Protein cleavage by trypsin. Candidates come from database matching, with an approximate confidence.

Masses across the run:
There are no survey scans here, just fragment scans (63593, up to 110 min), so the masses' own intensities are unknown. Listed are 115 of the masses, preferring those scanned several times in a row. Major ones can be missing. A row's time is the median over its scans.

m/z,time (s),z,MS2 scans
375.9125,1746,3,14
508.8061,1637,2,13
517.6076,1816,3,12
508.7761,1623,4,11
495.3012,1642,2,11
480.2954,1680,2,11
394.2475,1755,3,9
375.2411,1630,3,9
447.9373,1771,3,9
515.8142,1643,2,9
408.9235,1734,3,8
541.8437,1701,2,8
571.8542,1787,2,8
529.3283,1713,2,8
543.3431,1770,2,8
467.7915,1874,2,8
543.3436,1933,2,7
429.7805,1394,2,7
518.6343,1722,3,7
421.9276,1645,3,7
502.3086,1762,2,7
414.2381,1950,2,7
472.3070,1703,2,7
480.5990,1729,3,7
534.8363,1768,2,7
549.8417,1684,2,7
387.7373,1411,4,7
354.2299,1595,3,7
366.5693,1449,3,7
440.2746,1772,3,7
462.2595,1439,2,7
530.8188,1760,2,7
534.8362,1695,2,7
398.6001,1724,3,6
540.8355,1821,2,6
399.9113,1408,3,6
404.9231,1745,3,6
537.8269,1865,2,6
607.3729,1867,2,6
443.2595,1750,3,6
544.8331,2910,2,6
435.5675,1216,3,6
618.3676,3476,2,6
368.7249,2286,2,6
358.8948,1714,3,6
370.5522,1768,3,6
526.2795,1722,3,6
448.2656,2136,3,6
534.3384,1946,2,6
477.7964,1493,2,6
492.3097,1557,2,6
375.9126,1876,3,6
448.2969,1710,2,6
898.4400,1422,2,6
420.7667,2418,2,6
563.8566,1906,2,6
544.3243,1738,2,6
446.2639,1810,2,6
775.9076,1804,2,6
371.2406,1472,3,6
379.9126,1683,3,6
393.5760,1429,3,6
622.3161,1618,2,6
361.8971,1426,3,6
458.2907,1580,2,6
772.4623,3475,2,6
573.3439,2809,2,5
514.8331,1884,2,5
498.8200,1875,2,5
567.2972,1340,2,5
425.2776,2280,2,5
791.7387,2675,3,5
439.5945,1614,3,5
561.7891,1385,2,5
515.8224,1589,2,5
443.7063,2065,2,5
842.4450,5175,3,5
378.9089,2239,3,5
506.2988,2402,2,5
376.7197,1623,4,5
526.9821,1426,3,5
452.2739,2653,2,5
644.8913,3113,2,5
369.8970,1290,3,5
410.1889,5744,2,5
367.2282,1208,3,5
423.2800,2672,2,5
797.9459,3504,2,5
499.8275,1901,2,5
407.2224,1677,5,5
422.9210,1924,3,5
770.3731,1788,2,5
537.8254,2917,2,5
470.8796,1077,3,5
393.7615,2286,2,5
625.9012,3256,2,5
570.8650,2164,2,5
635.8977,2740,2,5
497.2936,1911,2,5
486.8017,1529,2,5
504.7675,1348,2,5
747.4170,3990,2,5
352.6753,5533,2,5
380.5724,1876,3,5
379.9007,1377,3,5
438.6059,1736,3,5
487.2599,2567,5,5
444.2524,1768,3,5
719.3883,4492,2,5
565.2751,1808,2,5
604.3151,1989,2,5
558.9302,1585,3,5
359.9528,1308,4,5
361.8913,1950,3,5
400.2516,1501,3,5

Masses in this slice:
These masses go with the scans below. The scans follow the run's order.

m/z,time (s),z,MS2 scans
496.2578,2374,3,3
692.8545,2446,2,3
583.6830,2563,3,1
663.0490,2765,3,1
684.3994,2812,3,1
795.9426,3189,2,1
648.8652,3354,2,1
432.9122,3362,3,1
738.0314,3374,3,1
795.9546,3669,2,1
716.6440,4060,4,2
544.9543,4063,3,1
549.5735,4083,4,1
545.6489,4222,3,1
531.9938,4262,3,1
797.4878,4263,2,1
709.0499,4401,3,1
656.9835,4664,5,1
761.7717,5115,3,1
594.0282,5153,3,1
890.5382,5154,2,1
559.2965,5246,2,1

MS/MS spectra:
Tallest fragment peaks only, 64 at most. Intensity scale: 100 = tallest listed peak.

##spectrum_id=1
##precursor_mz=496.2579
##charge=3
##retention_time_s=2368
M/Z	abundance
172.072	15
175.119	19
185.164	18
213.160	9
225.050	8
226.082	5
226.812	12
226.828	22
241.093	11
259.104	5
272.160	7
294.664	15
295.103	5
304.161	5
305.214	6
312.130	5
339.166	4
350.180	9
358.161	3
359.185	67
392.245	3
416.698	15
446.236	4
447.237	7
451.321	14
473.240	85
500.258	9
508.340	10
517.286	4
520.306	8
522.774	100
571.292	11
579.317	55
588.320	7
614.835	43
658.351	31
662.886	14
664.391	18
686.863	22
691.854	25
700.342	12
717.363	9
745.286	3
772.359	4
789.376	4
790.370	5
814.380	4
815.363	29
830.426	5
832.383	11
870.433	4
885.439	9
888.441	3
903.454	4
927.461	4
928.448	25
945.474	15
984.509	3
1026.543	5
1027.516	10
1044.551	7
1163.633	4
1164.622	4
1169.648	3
What it could be:
1. NGSALVIDEAGRER	confident, 99%
Assigned peaks:
y1	175.119
y2	304.161
y4	517.286
y5	588.320
y5 2+	294.664
y6	717.363
y6 2+	359.185
y7	832.383
y7 2+	416.698
y8	945.474
y8 2+	473.240
y9	1044.551
y9 2+	522.774
y10 2+	579.317
y11 2+	614.835
y12 2+	658.351
y13 2+	686.863
b2	172.072
b3	259.104
y4-NH3	500.258
y5-NH3	571.292
y6-NH3	700.342
y6-H2O 2+	350.180
y7-H2O	814.380
y7-NH3	815.363
y8-H2O	927.461
y8-NH3	928.448
b3-H2O	241.093
b4-H2O	312.130
int LV-CO	185.164
int LV	213.160
int SAL	272.160
int IDE	358.161

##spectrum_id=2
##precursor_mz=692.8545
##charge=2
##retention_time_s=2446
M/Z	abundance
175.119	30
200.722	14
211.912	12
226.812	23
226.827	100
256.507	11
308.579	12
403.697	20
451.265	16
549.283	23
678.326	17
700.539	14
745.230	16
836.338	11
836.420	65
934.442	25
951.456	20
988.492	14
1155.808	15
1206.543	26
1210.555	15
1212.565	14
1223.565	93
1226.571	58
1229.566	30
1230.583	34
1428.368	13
What it could be:
1. (tmtpro)-EN(deam)EQQYIR	confident, 99%
Assigned peaks:
y1	175.119
y3	451.265
y6	836.420
y7	951.456
b2	549.283
b3	678.326
b5	934.442

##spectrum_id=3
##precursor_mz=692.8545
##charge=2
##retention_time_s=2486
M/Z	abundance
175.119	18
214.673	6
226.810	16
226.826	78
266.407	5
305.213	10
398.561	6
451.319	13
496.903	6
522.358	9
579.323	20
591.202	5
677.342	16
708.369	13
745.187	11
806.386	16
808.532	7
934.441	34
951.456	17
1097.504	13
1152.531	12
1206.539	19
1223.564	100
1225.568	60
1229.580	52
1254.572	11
The same precursor as scan 2. A modification may sit on another residue here, which would move the fragments between the two sites. The peaks in common include that scan's b5, y1 and y7.
What it could be:
1. (tmtpro)-ENEQ(deam)QYIR	confident, 99%
Assigned peaks:
y1	175.119
y4	579.323
y5	708.369
y7	951.456
b3	677.342
b4	806.386
b5	934.441
b6	1097.504
tag ion	305.213

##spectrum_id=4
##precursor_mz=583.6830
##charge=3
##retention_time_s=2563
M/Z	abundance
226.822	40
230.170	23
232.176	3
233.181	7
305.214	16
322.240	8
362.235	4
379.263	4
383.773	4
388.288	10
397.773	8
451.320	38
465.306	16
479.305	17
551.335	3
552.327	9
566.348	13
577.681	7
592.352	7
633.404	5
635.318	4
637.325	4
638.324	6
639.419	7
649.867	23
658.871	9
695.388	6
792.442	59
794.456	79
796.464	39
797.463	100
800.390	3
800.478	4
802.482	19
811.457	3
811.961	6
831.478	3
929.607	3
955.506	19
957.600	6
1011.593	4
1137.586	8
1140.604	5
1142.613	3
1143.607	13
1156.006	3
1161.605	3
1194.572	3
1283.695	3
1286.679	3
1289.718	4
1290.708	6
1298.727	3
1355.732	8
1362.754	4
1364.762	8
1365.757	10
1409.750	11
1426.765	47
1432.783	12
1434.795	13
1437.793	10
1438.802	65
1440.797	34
What it could be:
1. (tmtpro)-GK(tmtpro)YPEDK(tmtpro)	confident, 99%
Assigned peaks:
y1	451.320
y2	566.348
y3	695.388
y4	792.442
y5	955.506
b1	362.235
b2 2+	397.773
b3	957.600
b3 2+	479.305
b5 2+	592.352
b6	1298.727
b6 2+	649.867
a3	929.607
prec-H2O 3+	577.681
tag ion	305.214

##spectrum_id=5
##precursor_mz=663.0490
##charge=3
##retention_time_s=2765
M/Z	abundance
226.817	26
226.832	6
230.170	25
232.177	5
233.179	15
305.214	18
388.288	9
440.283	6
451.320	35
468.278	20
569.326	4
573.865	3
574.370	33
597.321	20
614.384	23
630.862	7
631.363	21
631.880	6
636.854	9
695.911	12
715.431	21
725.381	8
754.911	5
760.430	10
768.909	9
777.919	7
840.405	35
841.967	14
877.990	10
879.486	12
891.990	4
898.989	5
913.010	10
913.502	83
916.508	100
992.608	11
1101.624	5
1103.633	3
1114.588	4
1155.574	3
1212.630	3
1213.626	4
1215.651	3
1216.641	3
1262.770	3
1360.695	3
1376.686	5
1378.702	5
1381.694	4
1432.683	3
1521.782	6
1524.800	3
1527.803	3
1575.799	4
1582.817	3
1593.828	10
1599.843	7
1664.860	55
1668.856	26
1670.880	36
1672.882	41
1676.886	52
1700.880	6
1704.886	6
What it could be:
1. (tmtpro)-YEQDK(tmtpro)TYK(tmtpro)	confident, 99%
Assigned peaks:
y1	451.320
y2	614.384
y3	715.431
y4 2+	574.370
y5	1262.770
y5 2+	631.880
y6 2+	695.911
y7 2+	760.430
b1	468.278
b2	597.321
b3	725.381
b4	840.405
b5 2+	636.854
b7 2+	768.909
a1	440.283
a2	569.326
tag ion	305.214

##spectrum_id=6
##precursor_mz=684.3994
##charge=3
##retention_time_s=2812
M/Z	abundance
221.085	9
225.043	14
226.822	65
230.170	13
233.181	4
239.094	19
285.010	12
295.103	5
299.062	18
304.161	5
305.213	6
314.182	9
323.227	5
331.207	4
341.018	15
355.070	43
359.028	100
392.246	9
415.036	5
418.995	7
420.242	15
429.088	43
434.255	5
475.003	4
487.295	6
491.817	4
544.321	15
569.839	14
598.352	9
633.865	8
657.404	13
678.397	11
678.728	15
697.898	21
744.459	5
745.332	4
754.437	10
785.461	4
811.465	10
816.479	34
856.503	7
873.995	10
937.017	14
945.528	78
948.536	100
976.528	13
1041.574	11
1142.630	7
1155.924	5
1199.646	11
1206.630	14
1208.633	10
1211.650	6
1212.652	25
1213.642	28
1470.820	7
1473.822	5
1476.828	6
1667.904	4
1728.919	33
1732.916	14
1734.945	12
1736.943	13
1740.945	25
What it could be:
1. (tmtpro)-DK(tmtpro)GTQGAQLGGVGVR	confident, 99%
Assigned peaks:
y3	331.207
y5	487.295
y6	544.321
y7	657.404
y8	785.461
y9	856.503
y11	1041.574
y12	1142.630
y13	1199.646
y14 2+	816.479
b1	420.242
b5 2+	569.839
b6 2+	598.352
b7 2+	633.865
b8 2+	697.898
b9 2+	754.437
b11 2+	811.465
y3-NH3	314.182
a1	392.246
prec-H2O 3+	678.397
prec-NH3 3+	678.728
tag ion	305.213

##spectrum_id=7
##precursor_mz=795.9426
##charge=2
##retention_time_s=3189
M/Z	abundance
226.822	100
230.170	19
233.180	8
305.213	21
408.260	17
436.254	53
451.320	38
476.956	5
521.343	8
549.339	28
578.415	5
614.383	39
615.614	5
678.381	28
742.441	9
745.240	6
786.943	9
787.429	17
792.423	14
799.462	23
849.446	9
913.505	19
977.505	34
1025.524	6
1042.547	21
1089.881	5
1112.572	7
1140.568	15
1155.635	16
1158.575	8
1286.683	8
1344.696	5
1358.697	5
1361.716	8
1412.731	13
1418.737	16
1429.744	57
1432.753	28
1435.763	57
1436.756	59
What it could be:
1. (tmtpro)-MIENGQYK(tmtpro)	confident, 99%
Assigned peaks:
y1	451.320
y2	614.383
y3	742.441
y4	799.462
y5	913.505
y6	1042.547
y7	1155.635
b1	436.254
b2	549.339
b3	678.381
b4	792.423
b5	849.446
b6	977.505
b7	1140.568
y6-NH3	1025.524
a1	408.260
a2	521.343
a7	1112.572
prec-H2O 2+	786.943
prec-NH3 2+	787.429
tag ion	305.213

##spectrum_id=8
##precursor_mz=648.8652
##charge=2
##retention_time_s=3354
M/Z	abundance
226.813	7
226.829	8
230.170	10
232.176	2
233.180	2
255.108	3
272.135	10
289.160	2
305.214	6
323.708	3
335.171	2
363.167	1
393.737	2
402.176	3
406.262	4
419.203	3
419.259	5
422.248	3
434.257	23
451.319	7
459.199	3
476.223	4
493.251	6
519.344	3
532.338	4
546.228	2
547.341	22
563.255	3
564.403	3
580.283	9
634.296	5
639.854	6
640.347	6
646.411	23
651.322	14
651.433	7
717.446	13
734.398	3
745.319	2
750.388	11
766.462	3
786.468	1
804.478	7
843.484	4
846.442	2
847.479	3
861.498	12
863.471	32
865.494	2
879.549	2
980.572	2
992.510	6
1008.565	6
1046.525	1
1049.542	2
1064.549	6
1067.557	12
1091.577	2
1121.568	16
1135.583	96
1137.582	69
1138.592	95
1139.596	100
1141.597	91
What it could be:
1. (tmtpro)-ELVASGFNR	confident, 99%
Assigned peaks:
y2	289.160
y4	493.251
y5	580.283
y6	651.322
y7	750.388
y8	863.471
b1	434.257
b2	547.341
b3	646.411
b4	717.446
b5	804.478
b6	861.498
b7	1008.565
y2-NH3	272.135
y3-NH3	419.203
y4-NH3	476.223
y5-NH3	563.255
y6-NH3	634.296
y8-NH3	846.442
b5-H2O	786.468
b6-H2O	843.484
a1	406.262
a2	519.344
a7	980.572
prec-H2O 2+	639.854
prec-NH3 2+	640.347
int ASGF	363.167
tag ion	305.214

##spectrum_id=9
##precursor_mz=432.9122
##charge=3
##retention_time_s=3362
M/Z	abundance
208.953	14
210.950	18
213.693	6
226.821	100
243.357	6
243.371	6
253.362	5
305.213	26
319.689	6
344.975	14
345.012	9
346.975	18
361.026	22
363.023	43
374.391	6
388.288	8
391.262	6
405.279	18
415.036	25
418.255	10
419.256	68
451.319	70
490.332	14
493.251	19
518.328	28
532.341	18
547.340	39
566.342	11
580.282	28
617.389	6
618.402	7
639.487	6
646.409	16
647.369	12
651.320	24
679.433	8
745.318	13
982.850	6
Same neutral mass as scan 8, in a different charge state and at about the same time. Shared peaks include scan 8's b2, b3, y4, y5 and y6.
What it could be:
1. (tmtpro)-ELVASGFNR	confident, 98%
Assigned peaks:
y4	493.251
y5	580.282
y6	651.320
b2	547.340
b3	646.409
tag ion	305.213

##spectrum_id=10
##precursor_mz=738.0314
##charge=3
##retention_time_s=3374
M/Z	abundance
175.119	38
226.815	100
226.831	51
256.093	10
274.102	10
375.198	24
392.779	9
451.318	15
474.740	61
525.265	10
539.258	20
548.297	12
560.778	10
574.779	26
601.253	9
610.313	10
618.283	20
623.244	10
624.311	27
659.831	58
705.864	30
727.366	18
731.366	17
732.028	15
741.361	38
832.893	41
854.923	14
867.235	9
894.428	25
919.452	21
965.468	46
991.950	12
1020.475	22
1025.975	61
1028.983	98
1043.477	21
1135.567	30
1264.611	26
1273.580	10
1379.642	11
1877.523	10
What it could be:
1. (tmtpro)-QDREDEAVAYLNEAER	confident, 99%
Assigned peaks:
y1	175.119
y3	375.198
y5	618.283
y6	731.366
y7	894.428
y8	965.468
y10	1135.567
y11	1264.611
y12	1379.642
y14 2+	832.893
b2	548.297
b5 2+	474.740
b6 2+	539.258
b7 2+	574.779
b8 2+	624.311
b9 2+	659.831
b10 2+	741.361
b12 2+	854.923
b13 2+	919.452
y5-NH3	601.253
prec-H2O 3+	732.028

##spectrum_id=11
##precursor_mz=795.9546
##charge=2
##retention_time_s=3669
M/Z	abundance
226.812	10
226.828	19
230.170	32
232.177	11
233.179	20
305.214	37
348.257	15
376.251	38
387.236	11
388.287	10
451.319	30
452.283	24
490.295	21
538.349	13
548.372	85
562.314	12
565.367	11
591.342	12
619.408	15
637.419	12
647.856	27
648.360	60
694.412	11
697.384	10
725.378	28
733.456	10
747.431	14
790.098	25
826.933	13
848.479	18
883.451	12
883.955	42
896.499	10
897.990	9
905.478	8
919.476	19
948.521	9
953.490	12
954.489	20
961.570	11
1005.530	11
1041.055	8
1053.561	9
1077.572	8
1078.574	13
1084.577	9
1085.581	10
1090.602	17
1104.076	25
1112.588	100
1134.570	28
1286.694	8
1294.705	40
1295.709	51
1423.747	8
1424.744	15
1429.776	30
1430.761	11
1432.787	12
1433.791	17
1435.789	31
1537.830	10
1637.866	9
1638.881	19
What it could be:
1. (tmtpro)-FIESGDVSK(tmtpro) as its M+1 isotope	leaning, 75%
Assigned peaks:
y1	451.319
y2	538.349
y3	637.419
y6	896.499
b1	452.283
b2	565.367
b3	694.412
b6	953.490
y3-H2O	619.408
tag ion	305.214
b6 isotope	954.489

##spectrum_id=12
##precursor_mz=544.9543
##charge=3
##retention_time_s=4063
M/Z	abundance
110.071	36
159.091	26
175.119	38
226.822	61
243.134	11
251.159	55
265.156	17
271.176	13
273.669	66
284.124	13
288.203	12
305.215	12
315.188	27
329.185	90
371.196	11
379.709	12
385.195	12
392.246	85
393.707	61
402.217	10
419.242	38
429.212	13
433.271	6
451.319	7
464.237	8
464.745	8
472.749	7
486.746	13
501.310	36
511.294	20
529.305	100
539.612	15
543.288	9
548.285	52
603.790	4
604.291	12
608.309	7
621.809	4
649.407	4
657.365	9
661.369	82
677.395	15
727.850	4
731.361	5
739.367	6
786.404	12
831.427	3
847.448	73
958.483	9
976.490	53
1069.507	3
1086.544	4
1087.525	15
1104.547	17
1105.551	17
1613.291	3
What it could be:
1. (tmtpro)-SHQEWLEMIR	confident, 99%
Assigned peaks:
y1	175.119
y2	288.203
y3	419.242
y4	548.285
y5	661.369
y6	847.448
y7	976.490
y8	1104.547
b1	392.246
b2	529.305
b2 2+	265.156
b3	657.365
b3 2+	329.185
b4	786.404
b4 2+	393.707
b5 2+	486.746
b6 2+	543.288
y2-NH3	271.176
y3-NH3	402.217
y7-H2O	958.483
y8-H2O	1086.544
y8-NH3	1087.525
b2-H2O	511.294
b4-NH3 2+	385.195
a2	501.310
int LE	243.134
int EWL	429.212
imm H	110.071
imm W	159.091
tag ion	305.215
y8 isotope	1105.551

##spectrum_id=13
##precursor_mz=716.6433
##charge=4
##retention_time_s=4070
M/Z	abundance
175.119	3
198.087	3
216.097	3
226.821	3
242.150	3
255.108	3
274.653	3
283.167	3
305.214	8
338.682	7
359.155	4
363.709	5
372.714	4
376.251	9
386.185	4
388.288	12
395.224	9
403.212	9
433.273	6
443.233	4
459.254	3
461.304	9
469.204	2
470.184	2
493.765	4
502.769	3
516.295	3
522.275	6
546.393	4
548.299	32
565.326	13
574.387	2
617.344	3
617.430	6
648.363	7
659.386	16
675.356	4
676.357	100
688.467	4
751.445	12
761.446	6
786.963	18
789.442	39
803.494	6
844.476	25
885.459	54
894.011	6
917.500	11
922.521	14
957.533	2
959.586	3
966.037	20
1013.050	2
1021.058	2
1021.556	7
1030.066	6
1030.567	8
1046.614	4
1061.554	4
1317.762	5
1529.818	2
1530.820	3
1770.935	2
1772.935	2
What it could be:
1. (tmtpro)-AGDQIQSGVDAAIK(tmtpro)P(ox)GNTLPMR	confident, 98%
Assigned peaks:
y1	175.119
y3	403.212
y4	516.295
y5	617.344
b1	376.251
b2	433.273
b3	548.299
b4	676.357
b5	789.442
b6	917.500
b8	1061.554
b13	1530.820
y3-NH3	386.185
b15-NH3 2+	1030.066
a4	648.363
a5	761.446
int SGVD	359.155
int TLPM	443.233
int AIK(tmtpro)	617.430
int AAIK(tmtpro)	688.467
tag ion	305.214
b15-NH3 2+ isotope	1030.567

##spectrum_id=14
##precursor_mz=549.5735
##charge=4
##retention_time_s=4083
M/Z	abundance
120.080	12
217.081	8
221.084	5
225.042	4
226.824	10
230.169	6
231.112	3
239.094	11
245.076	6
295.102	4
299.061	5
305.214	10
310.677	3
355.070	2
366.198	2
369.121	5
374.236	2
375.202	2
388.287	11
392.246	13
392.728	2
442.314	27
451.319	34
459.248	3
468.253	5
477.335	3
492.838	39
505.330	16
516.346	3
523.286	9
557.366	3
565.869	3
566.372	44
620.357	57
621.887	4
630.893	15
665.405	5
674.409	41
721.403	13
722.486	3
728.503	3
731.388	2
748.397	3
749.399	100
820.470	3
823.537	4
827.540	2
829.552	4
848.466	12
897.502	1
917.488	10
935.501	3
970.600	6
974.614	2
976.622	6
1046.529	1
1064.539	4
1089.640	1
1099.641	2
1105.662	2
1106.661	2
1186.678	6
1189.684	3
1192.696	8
What it could be:
1. (tmtpro)-SLDEVSEFTK(tmtpro)K(tmtpro)	confident, 99%
Assigned peaks:
y1	451.319
y2 2+	442.314
y3 2+	492.838
y4 2+	566.372
y5 2+	630.893
y6 2+	674.409
b1	392.246
b2	505.330
b3	620.357
b4	749.399
b5	848.466
b6	935.501
b7	1064.539
y4-H2O 2+	557.366
y5-H2O 2+	621.887
y6-H2O 2+	665.405
b4-H2O	731.388
b6-H2O	917.488
b7-H2O	1046.529
a2	477.335
a4	721.403
a5	820.470
int SE	217.081
int DE	245.076
imm F	120.080
tag ion	305.214

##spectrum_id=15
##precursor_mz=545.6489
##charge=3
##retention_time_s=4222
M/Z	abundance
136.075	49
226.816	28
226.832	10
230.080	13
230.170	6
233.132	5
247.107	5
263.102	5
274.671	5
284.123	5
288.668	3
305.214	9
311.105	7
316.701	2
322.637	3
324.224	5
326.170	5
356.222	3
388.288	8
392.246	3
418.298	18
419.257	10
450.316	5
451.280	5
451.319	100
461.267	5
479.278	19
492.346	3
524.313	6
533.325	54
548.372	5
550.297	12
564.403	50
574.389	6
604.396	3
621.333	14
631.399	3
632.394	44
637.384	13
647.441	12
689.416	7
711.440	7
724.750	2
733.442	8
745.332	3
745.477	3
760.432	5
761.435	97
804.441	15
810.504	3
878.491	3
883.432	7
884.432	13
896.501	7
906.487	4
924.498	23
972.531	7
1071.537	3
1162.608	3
What it could be:
1. (tmtpro)-LDVEYM(ox)IK(tmtpro)	confident, 99%
Assigned peaks:
y1	451.319
y2	564.403
y3	711.440
y3 2+	356.222
b1	418.298
b2	533.325
b3	632.394
b4	761.435
b5	924.498
b6	1071.537
y3-CH4SO	647.441
y3-CH4SO 2+	324.224
y4-CH4SO	810.504
b5-H2O	906.487
a3	604.396
a4	733.442
a5	896.501
prec-CH4SO 3+	524.313
int YM(ox)	311.105
imm Y	136.075
tag ion	305.214

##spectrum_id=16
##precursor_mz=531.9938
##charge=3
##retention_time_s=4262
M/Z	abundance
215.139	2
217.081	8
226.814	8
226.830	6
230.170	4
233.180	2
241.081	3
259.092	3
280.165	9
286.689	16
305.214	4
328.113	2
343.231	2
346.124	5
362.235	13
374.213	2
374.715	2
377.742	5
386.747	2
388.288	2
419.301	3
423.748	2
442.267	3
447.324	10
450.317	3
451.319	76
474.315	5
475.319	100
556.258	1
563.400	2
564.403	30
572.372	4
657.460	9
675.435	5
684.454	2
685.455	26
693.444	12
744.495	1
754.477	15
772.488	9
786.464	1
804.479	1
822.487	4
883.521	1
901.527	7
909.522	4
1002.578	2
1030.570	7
What it could be:
1. (tmtpro)-GLPLSEEIK(tmtpro)	confident, 99%
Assigned peaks:
y1	451.319
y2	564.403
y3	693.444
y4	822.487
y5	909.522
b1	362.235
b2	475.319
b3	572.372
b4	685.455
b5	772.488
b6	901.527
b7	1030.570
y3-H2O	675.435
y4-H2O	804.479
b5-H2O	754.477
b6-H2O	883.521
a2	447.324
a4	657.460
a5	744.495
a7	1002.578
int SE	217.081
int EE-H2O	241.081
int EE	259.092
int SEE-H2O	328.113
int SEE	346.124
int PLSEE	556.258
tag ion	305.214

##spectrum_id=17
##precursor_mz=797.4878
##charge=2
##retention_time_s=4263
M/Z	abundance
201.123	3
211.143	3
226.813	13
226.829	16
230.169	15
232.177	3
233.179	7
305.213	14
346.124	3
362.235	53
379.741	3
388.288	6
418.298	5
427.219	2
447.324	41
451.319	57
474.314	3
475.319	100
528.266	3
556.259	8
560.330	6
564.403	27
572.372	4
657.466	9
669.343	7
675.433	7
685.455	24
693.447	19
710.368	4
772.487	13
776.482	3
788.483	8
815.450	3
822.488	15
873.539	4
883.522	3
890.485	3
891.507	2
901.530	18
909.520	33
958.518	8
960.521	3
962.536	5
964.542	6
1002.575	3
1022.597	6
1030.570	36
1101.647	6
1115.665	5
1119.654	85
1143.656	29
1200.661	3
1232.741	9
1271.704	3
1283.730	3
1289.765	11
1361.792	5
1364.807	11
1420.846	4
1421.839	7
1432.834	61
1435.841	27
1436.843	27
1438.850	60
Same neutral mass as scan 16, in a different charge state and at about the same time. Recurring here: that scan's b5, b6, b7, y1, y2, y3, y4 and y5.
What it could be:
1. (tmtpro)-GLPLSEEIK(tmtpro)	confident, 99%
Assigned peaks:
y1	451.319
y2	564.403
y3	693.447
y4	822.488
y5	909.520
y6	1022.597
y7	1119.654
y7 2+	560.330
y8	1232.741
b1	362.235
b2	475.319
b3	572.372
b4	685.455
b5	772.487
b6	901.530
b7	1030.570
b8	1143.656
y3-H2O	675.433
y5-H2O	891.507
y7-H2O	1101.647
b6-H2O	883.522
a2	447.324
a6	873.539
a7	1002.575
a8	1115.665
prec-H2O 2+	788.483
int LS	201.123
int LP	211.143
int SEE	346.124
int PLSE	427.219
int PLSEE	556.259
int PLSEEI	669.343
tag ion	305.213

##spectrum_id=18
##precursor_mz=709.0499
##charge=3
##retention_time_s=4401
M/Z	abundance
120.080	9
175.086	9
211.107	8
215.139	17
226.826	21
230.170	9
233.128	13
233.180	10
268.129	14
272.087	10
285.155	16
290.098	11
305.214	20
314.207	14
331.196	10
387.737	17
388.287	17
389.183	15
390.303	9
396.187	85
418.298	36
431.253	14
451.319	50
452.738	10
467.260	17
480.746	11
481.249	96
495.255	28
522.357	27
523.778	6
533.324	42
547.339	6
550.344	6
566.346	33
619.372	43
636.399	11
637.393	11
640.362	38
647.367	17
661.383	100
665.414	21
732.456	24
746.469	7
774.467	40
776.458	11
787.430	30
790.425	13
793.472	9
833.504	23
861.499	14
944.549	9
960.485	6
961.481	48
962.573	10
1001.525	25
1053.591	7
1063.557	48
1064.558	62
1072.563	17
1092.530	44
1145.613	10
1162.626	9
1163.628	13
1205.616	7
What it could be:
1. (tmtpro)-TAYFVDAPYQVDK(tmtpro)	confident, 99%
Assigned peaks:
y1	451.319
y2	566.346
y3	665.414
y4	793.472
y6	1053.591
b3	640.362
b4	787.430
b6	1001.525
b7	1072.563
imm F	120.080
tag ion	305.214

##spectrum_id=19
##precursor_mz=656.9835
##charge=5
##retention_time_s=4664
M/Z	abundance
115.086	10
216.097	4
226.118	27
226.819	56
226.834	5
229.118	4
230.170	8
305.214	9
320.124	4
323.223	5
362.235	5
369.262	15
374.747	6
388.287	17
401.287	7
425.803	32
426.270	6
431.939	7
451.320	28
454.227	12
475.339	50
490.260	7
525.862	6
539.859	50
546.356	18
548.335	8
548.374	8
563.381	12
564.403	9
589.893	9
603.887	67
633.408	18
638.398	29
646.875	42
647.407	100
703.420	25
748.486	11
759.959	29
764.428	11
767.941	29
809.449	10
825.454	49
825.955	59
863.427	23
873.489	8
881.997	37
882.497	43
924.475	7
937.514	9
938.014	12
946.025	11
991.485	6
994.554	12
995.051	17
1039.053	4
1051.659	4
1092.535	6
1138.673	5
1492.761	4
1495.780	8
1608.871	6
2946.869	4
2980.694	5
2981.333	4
What it could be:
1. (tmtpro)-K(tmtpro)IVEQSPQLDELNSLREEIK(tmtpro)	confident, 99%
Assigned peaks:
y1	451.320
y2	564.403
y8 2+	646.875
y9 2+	703.420
y10 2+	767.941
y11 2+	825.454
y12 2+	881.997
y13 2+	946.025
y14 2+	994.554
b1 2+	369.262
b2 2+	425.803
b3 2+	475.339
b4 2+	539.859
b5 2+	603.887
b6 2+	647.407
b8 2+	759.959
y12-NH3 2+	873.489
y13-NH3 2+	937.514
b6-H2O 2+	638.398
int QS	216.097
int PQ	226.118
int VE	229.118
int PQLD	454.227
tag ion	305.214
y11 2+ isotope	825.955
y12 2+ isotope	882.497
y13-NH3 2+ isotope	938.014
y14 2+ isotope	995.051

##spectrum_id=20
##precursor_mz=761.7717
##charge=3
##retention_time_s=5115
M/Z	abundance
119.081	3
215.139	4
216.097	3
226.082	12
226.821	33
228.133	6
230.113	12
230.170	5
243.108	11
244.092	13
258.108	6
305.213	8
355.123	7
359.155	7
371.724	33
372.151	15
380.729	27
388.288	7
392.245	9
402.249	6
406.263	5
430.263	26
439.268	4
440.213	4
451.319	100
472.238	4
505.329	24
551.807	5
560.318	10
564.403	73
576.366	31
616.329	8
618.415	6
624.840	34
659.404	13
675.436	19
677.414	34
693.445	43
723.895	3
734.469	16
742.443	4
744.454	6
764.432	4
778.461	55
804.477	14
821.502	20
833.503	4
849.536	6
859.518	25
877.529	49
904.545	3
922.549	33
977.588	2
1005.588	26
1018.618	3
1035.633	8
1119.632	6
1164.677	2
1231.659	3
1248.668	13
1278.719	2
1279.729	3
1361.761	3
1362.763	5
What it could be:
1. (tmtpro)-SLATTVQNELTQELK(tmtpro)	confident, 99%
Assigned peaks:
y1	451.319
y2	564.403
y3	693.445
y4	821.502
y5	922.549
y6	1035.633
y7	1164.677
y8	1278.719
b1	392.245
b2	505.329
b3	576.366
b4	677.414
b5	778.461
b6	877.529
b7	1005.588
b8	1119.632
b9	1248.668
b10	1361.761
y3-H2O	675.436
y4-NH3	804.477
y4-H2O 2+	402.249
y5-H2O	904.545
b4-H2O	659.404
b6-H2O	859.518
a6	849.536
a7	977.588
int LT	215.139
int NE-CO	216.097
int NE-H2O	226.082
int VQ	228.133
int TQ	230.113
int QN	243.108
int NE	244.092
int QE	258.108
int TQE	359.155
int QNE	372.151
int ELTQ	472.238
tag ion	305.213
y8 isotope	1279.729
b10 isotope	1362.763

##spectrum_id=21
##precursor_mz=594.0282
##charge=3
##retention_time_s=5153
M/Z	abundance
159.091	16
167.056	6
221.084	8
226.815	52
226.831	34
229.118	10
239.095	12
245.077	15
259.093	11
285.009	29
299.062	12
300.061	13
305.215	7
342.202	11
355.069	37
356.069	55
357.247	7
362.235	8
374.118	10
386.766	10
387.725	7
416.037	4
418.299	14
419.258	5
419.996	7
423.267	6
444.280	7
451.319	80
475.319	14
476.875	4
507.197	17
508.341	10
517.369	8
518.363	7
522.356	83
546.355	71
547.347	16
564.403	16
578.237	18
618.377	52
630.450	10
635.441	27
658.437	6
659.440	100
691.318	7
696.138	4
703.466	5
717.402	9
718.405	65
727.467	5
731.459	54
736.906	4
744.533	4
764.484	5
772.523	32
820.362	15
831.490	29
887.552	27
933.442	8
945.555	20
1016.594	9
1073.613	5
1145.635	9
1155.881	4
What it could be:
1. (tmtpro)-GLALLDEELAK(tmtpro)	confident, 99%
Assigned peaks:
y1	451.319
y2	522.356
y3	635.441
y4	764.484
b1	362.235
b2	475.319
b3	546.355
b4	659.440
b5	772.523
b6	887.552
b7	1016.594
b8	1145.635
a3	518.363
a5	744.533
int LLD	342.202
int DEE	374.118
tag ion	305.215

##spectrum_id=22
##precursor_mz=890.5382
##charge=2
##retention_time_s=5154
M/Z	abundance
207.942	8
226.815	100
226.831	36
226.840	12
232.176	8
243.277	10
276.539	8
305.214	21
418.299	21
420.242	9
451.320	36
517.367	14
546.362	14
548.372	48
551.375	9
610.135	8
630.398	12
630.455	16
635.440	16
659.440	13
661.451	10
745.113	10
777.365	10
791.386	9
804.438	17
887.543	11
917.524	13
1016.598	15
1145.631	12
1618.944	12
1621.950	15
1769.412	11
The same neutral mass as scan 21, at another charge and at about the same time. Shared peaks include scan 21's b3, b4, b6, b7, b8, y1 and y3.
What it could be:
1. (tmtpro)-GLALLDEELAK(tmtpro)	fairly confident, 95%
Assigned peaks:
y1	451.320
y3	635.440
b3	546.362
b4	659.440
b6	887.543
b7	1016.598
b8	1145.631
tag ion	305.214

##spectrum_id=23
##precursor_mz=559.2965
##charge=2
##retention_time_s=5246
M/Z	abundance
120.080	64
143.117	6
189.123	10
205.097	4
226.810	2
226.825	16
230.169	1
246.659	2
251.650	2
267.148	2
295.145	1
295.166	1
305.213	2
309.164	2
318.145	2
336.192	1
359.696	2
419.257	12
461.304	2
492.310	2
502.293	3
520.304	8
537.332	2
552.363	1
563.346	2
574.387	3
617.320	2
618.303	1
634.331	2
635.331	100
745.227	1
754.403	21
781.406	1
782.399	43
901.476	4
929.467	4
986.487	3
What it could be:
1. (tmtpro)-NTDFFGL	confident, 99%
Assigned peaks:
y2	189.123
y3	336.192
b1	419.257
b2	520.304
b3	635.331
b4	782.399
b5	929.467
b6	986.487
b2-H2O	502.293
b3-H2O	617.320
b3-NH3	618.303
a2	492.310
a4	754.403
a5	901.476
int FG	205.097
int FF-CO	267.148
int FF	295.145
imm F	120.080
tag ion	305.213

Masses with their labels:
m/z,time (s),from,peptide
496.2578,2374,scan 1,NGSALVIDEAGRER
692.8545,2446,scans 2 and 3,(tmtpro)-EN(deam)EQQYIR
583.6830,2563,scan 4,(tmtpro)-GK(tmtpro)YPEDK(tmtpro)
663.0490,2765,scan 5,(tmtpro)-YEQDK(tmtpro)TYK(tmtpro)
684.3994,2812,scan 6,(tmtpro)-DK(tmtpro)GTQGAQLGGVGVR
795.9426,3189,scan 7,(tmtpro)-MIENGQYK(tmtpro)
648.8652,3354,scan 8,(tmtpro)-ELVASGFNR
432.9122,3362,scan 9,(tmtpro)-ELVASGFNR
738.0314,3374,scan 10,(tmtpro)-QDREDEAVAYLNEAER
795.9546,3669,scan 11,(tmtpro)-FIESGDVSK(tmtpro) as its M+1 isotope (uncertain)
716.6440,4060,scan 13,(tmtpro)-AGDQIQSGVDAAIK(tmtpro)P(ox)GNTLPMR
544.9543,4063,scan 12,(tmtpro)-SHQEWLEMIR
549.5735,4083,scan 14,(tmtpro)-SLDEVSEFTK(tmtpro)K(tmtpro)
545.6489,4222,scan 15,(tmtpro)-LDVEYM(ox)IK(tmtpro)
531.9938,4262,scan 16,(tmtpro)-GLPLSEEIK(tmtpro)
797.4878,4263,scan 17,(tmtpro)-GLPLSEEIK(tmtpro)
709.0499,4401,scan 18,(tmtpro)-TAYFVDAPYQVDK(tmtpro)
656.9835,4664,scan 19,(tmtpro)-K(tmtpro)IVEQSPQLDELNSLREEIK(tmtpro)
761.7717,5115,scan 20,(tmtpro)-SLATTVQNELTQELK(tmtpro)
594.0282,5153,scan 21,(tmtpro)-GLALLDEELAK(tmtpro)
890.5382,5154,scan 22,(tmtpro)-GLALLDEELAK(tmtpro)
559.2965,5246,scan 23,(tmtpro)-NTDFFGL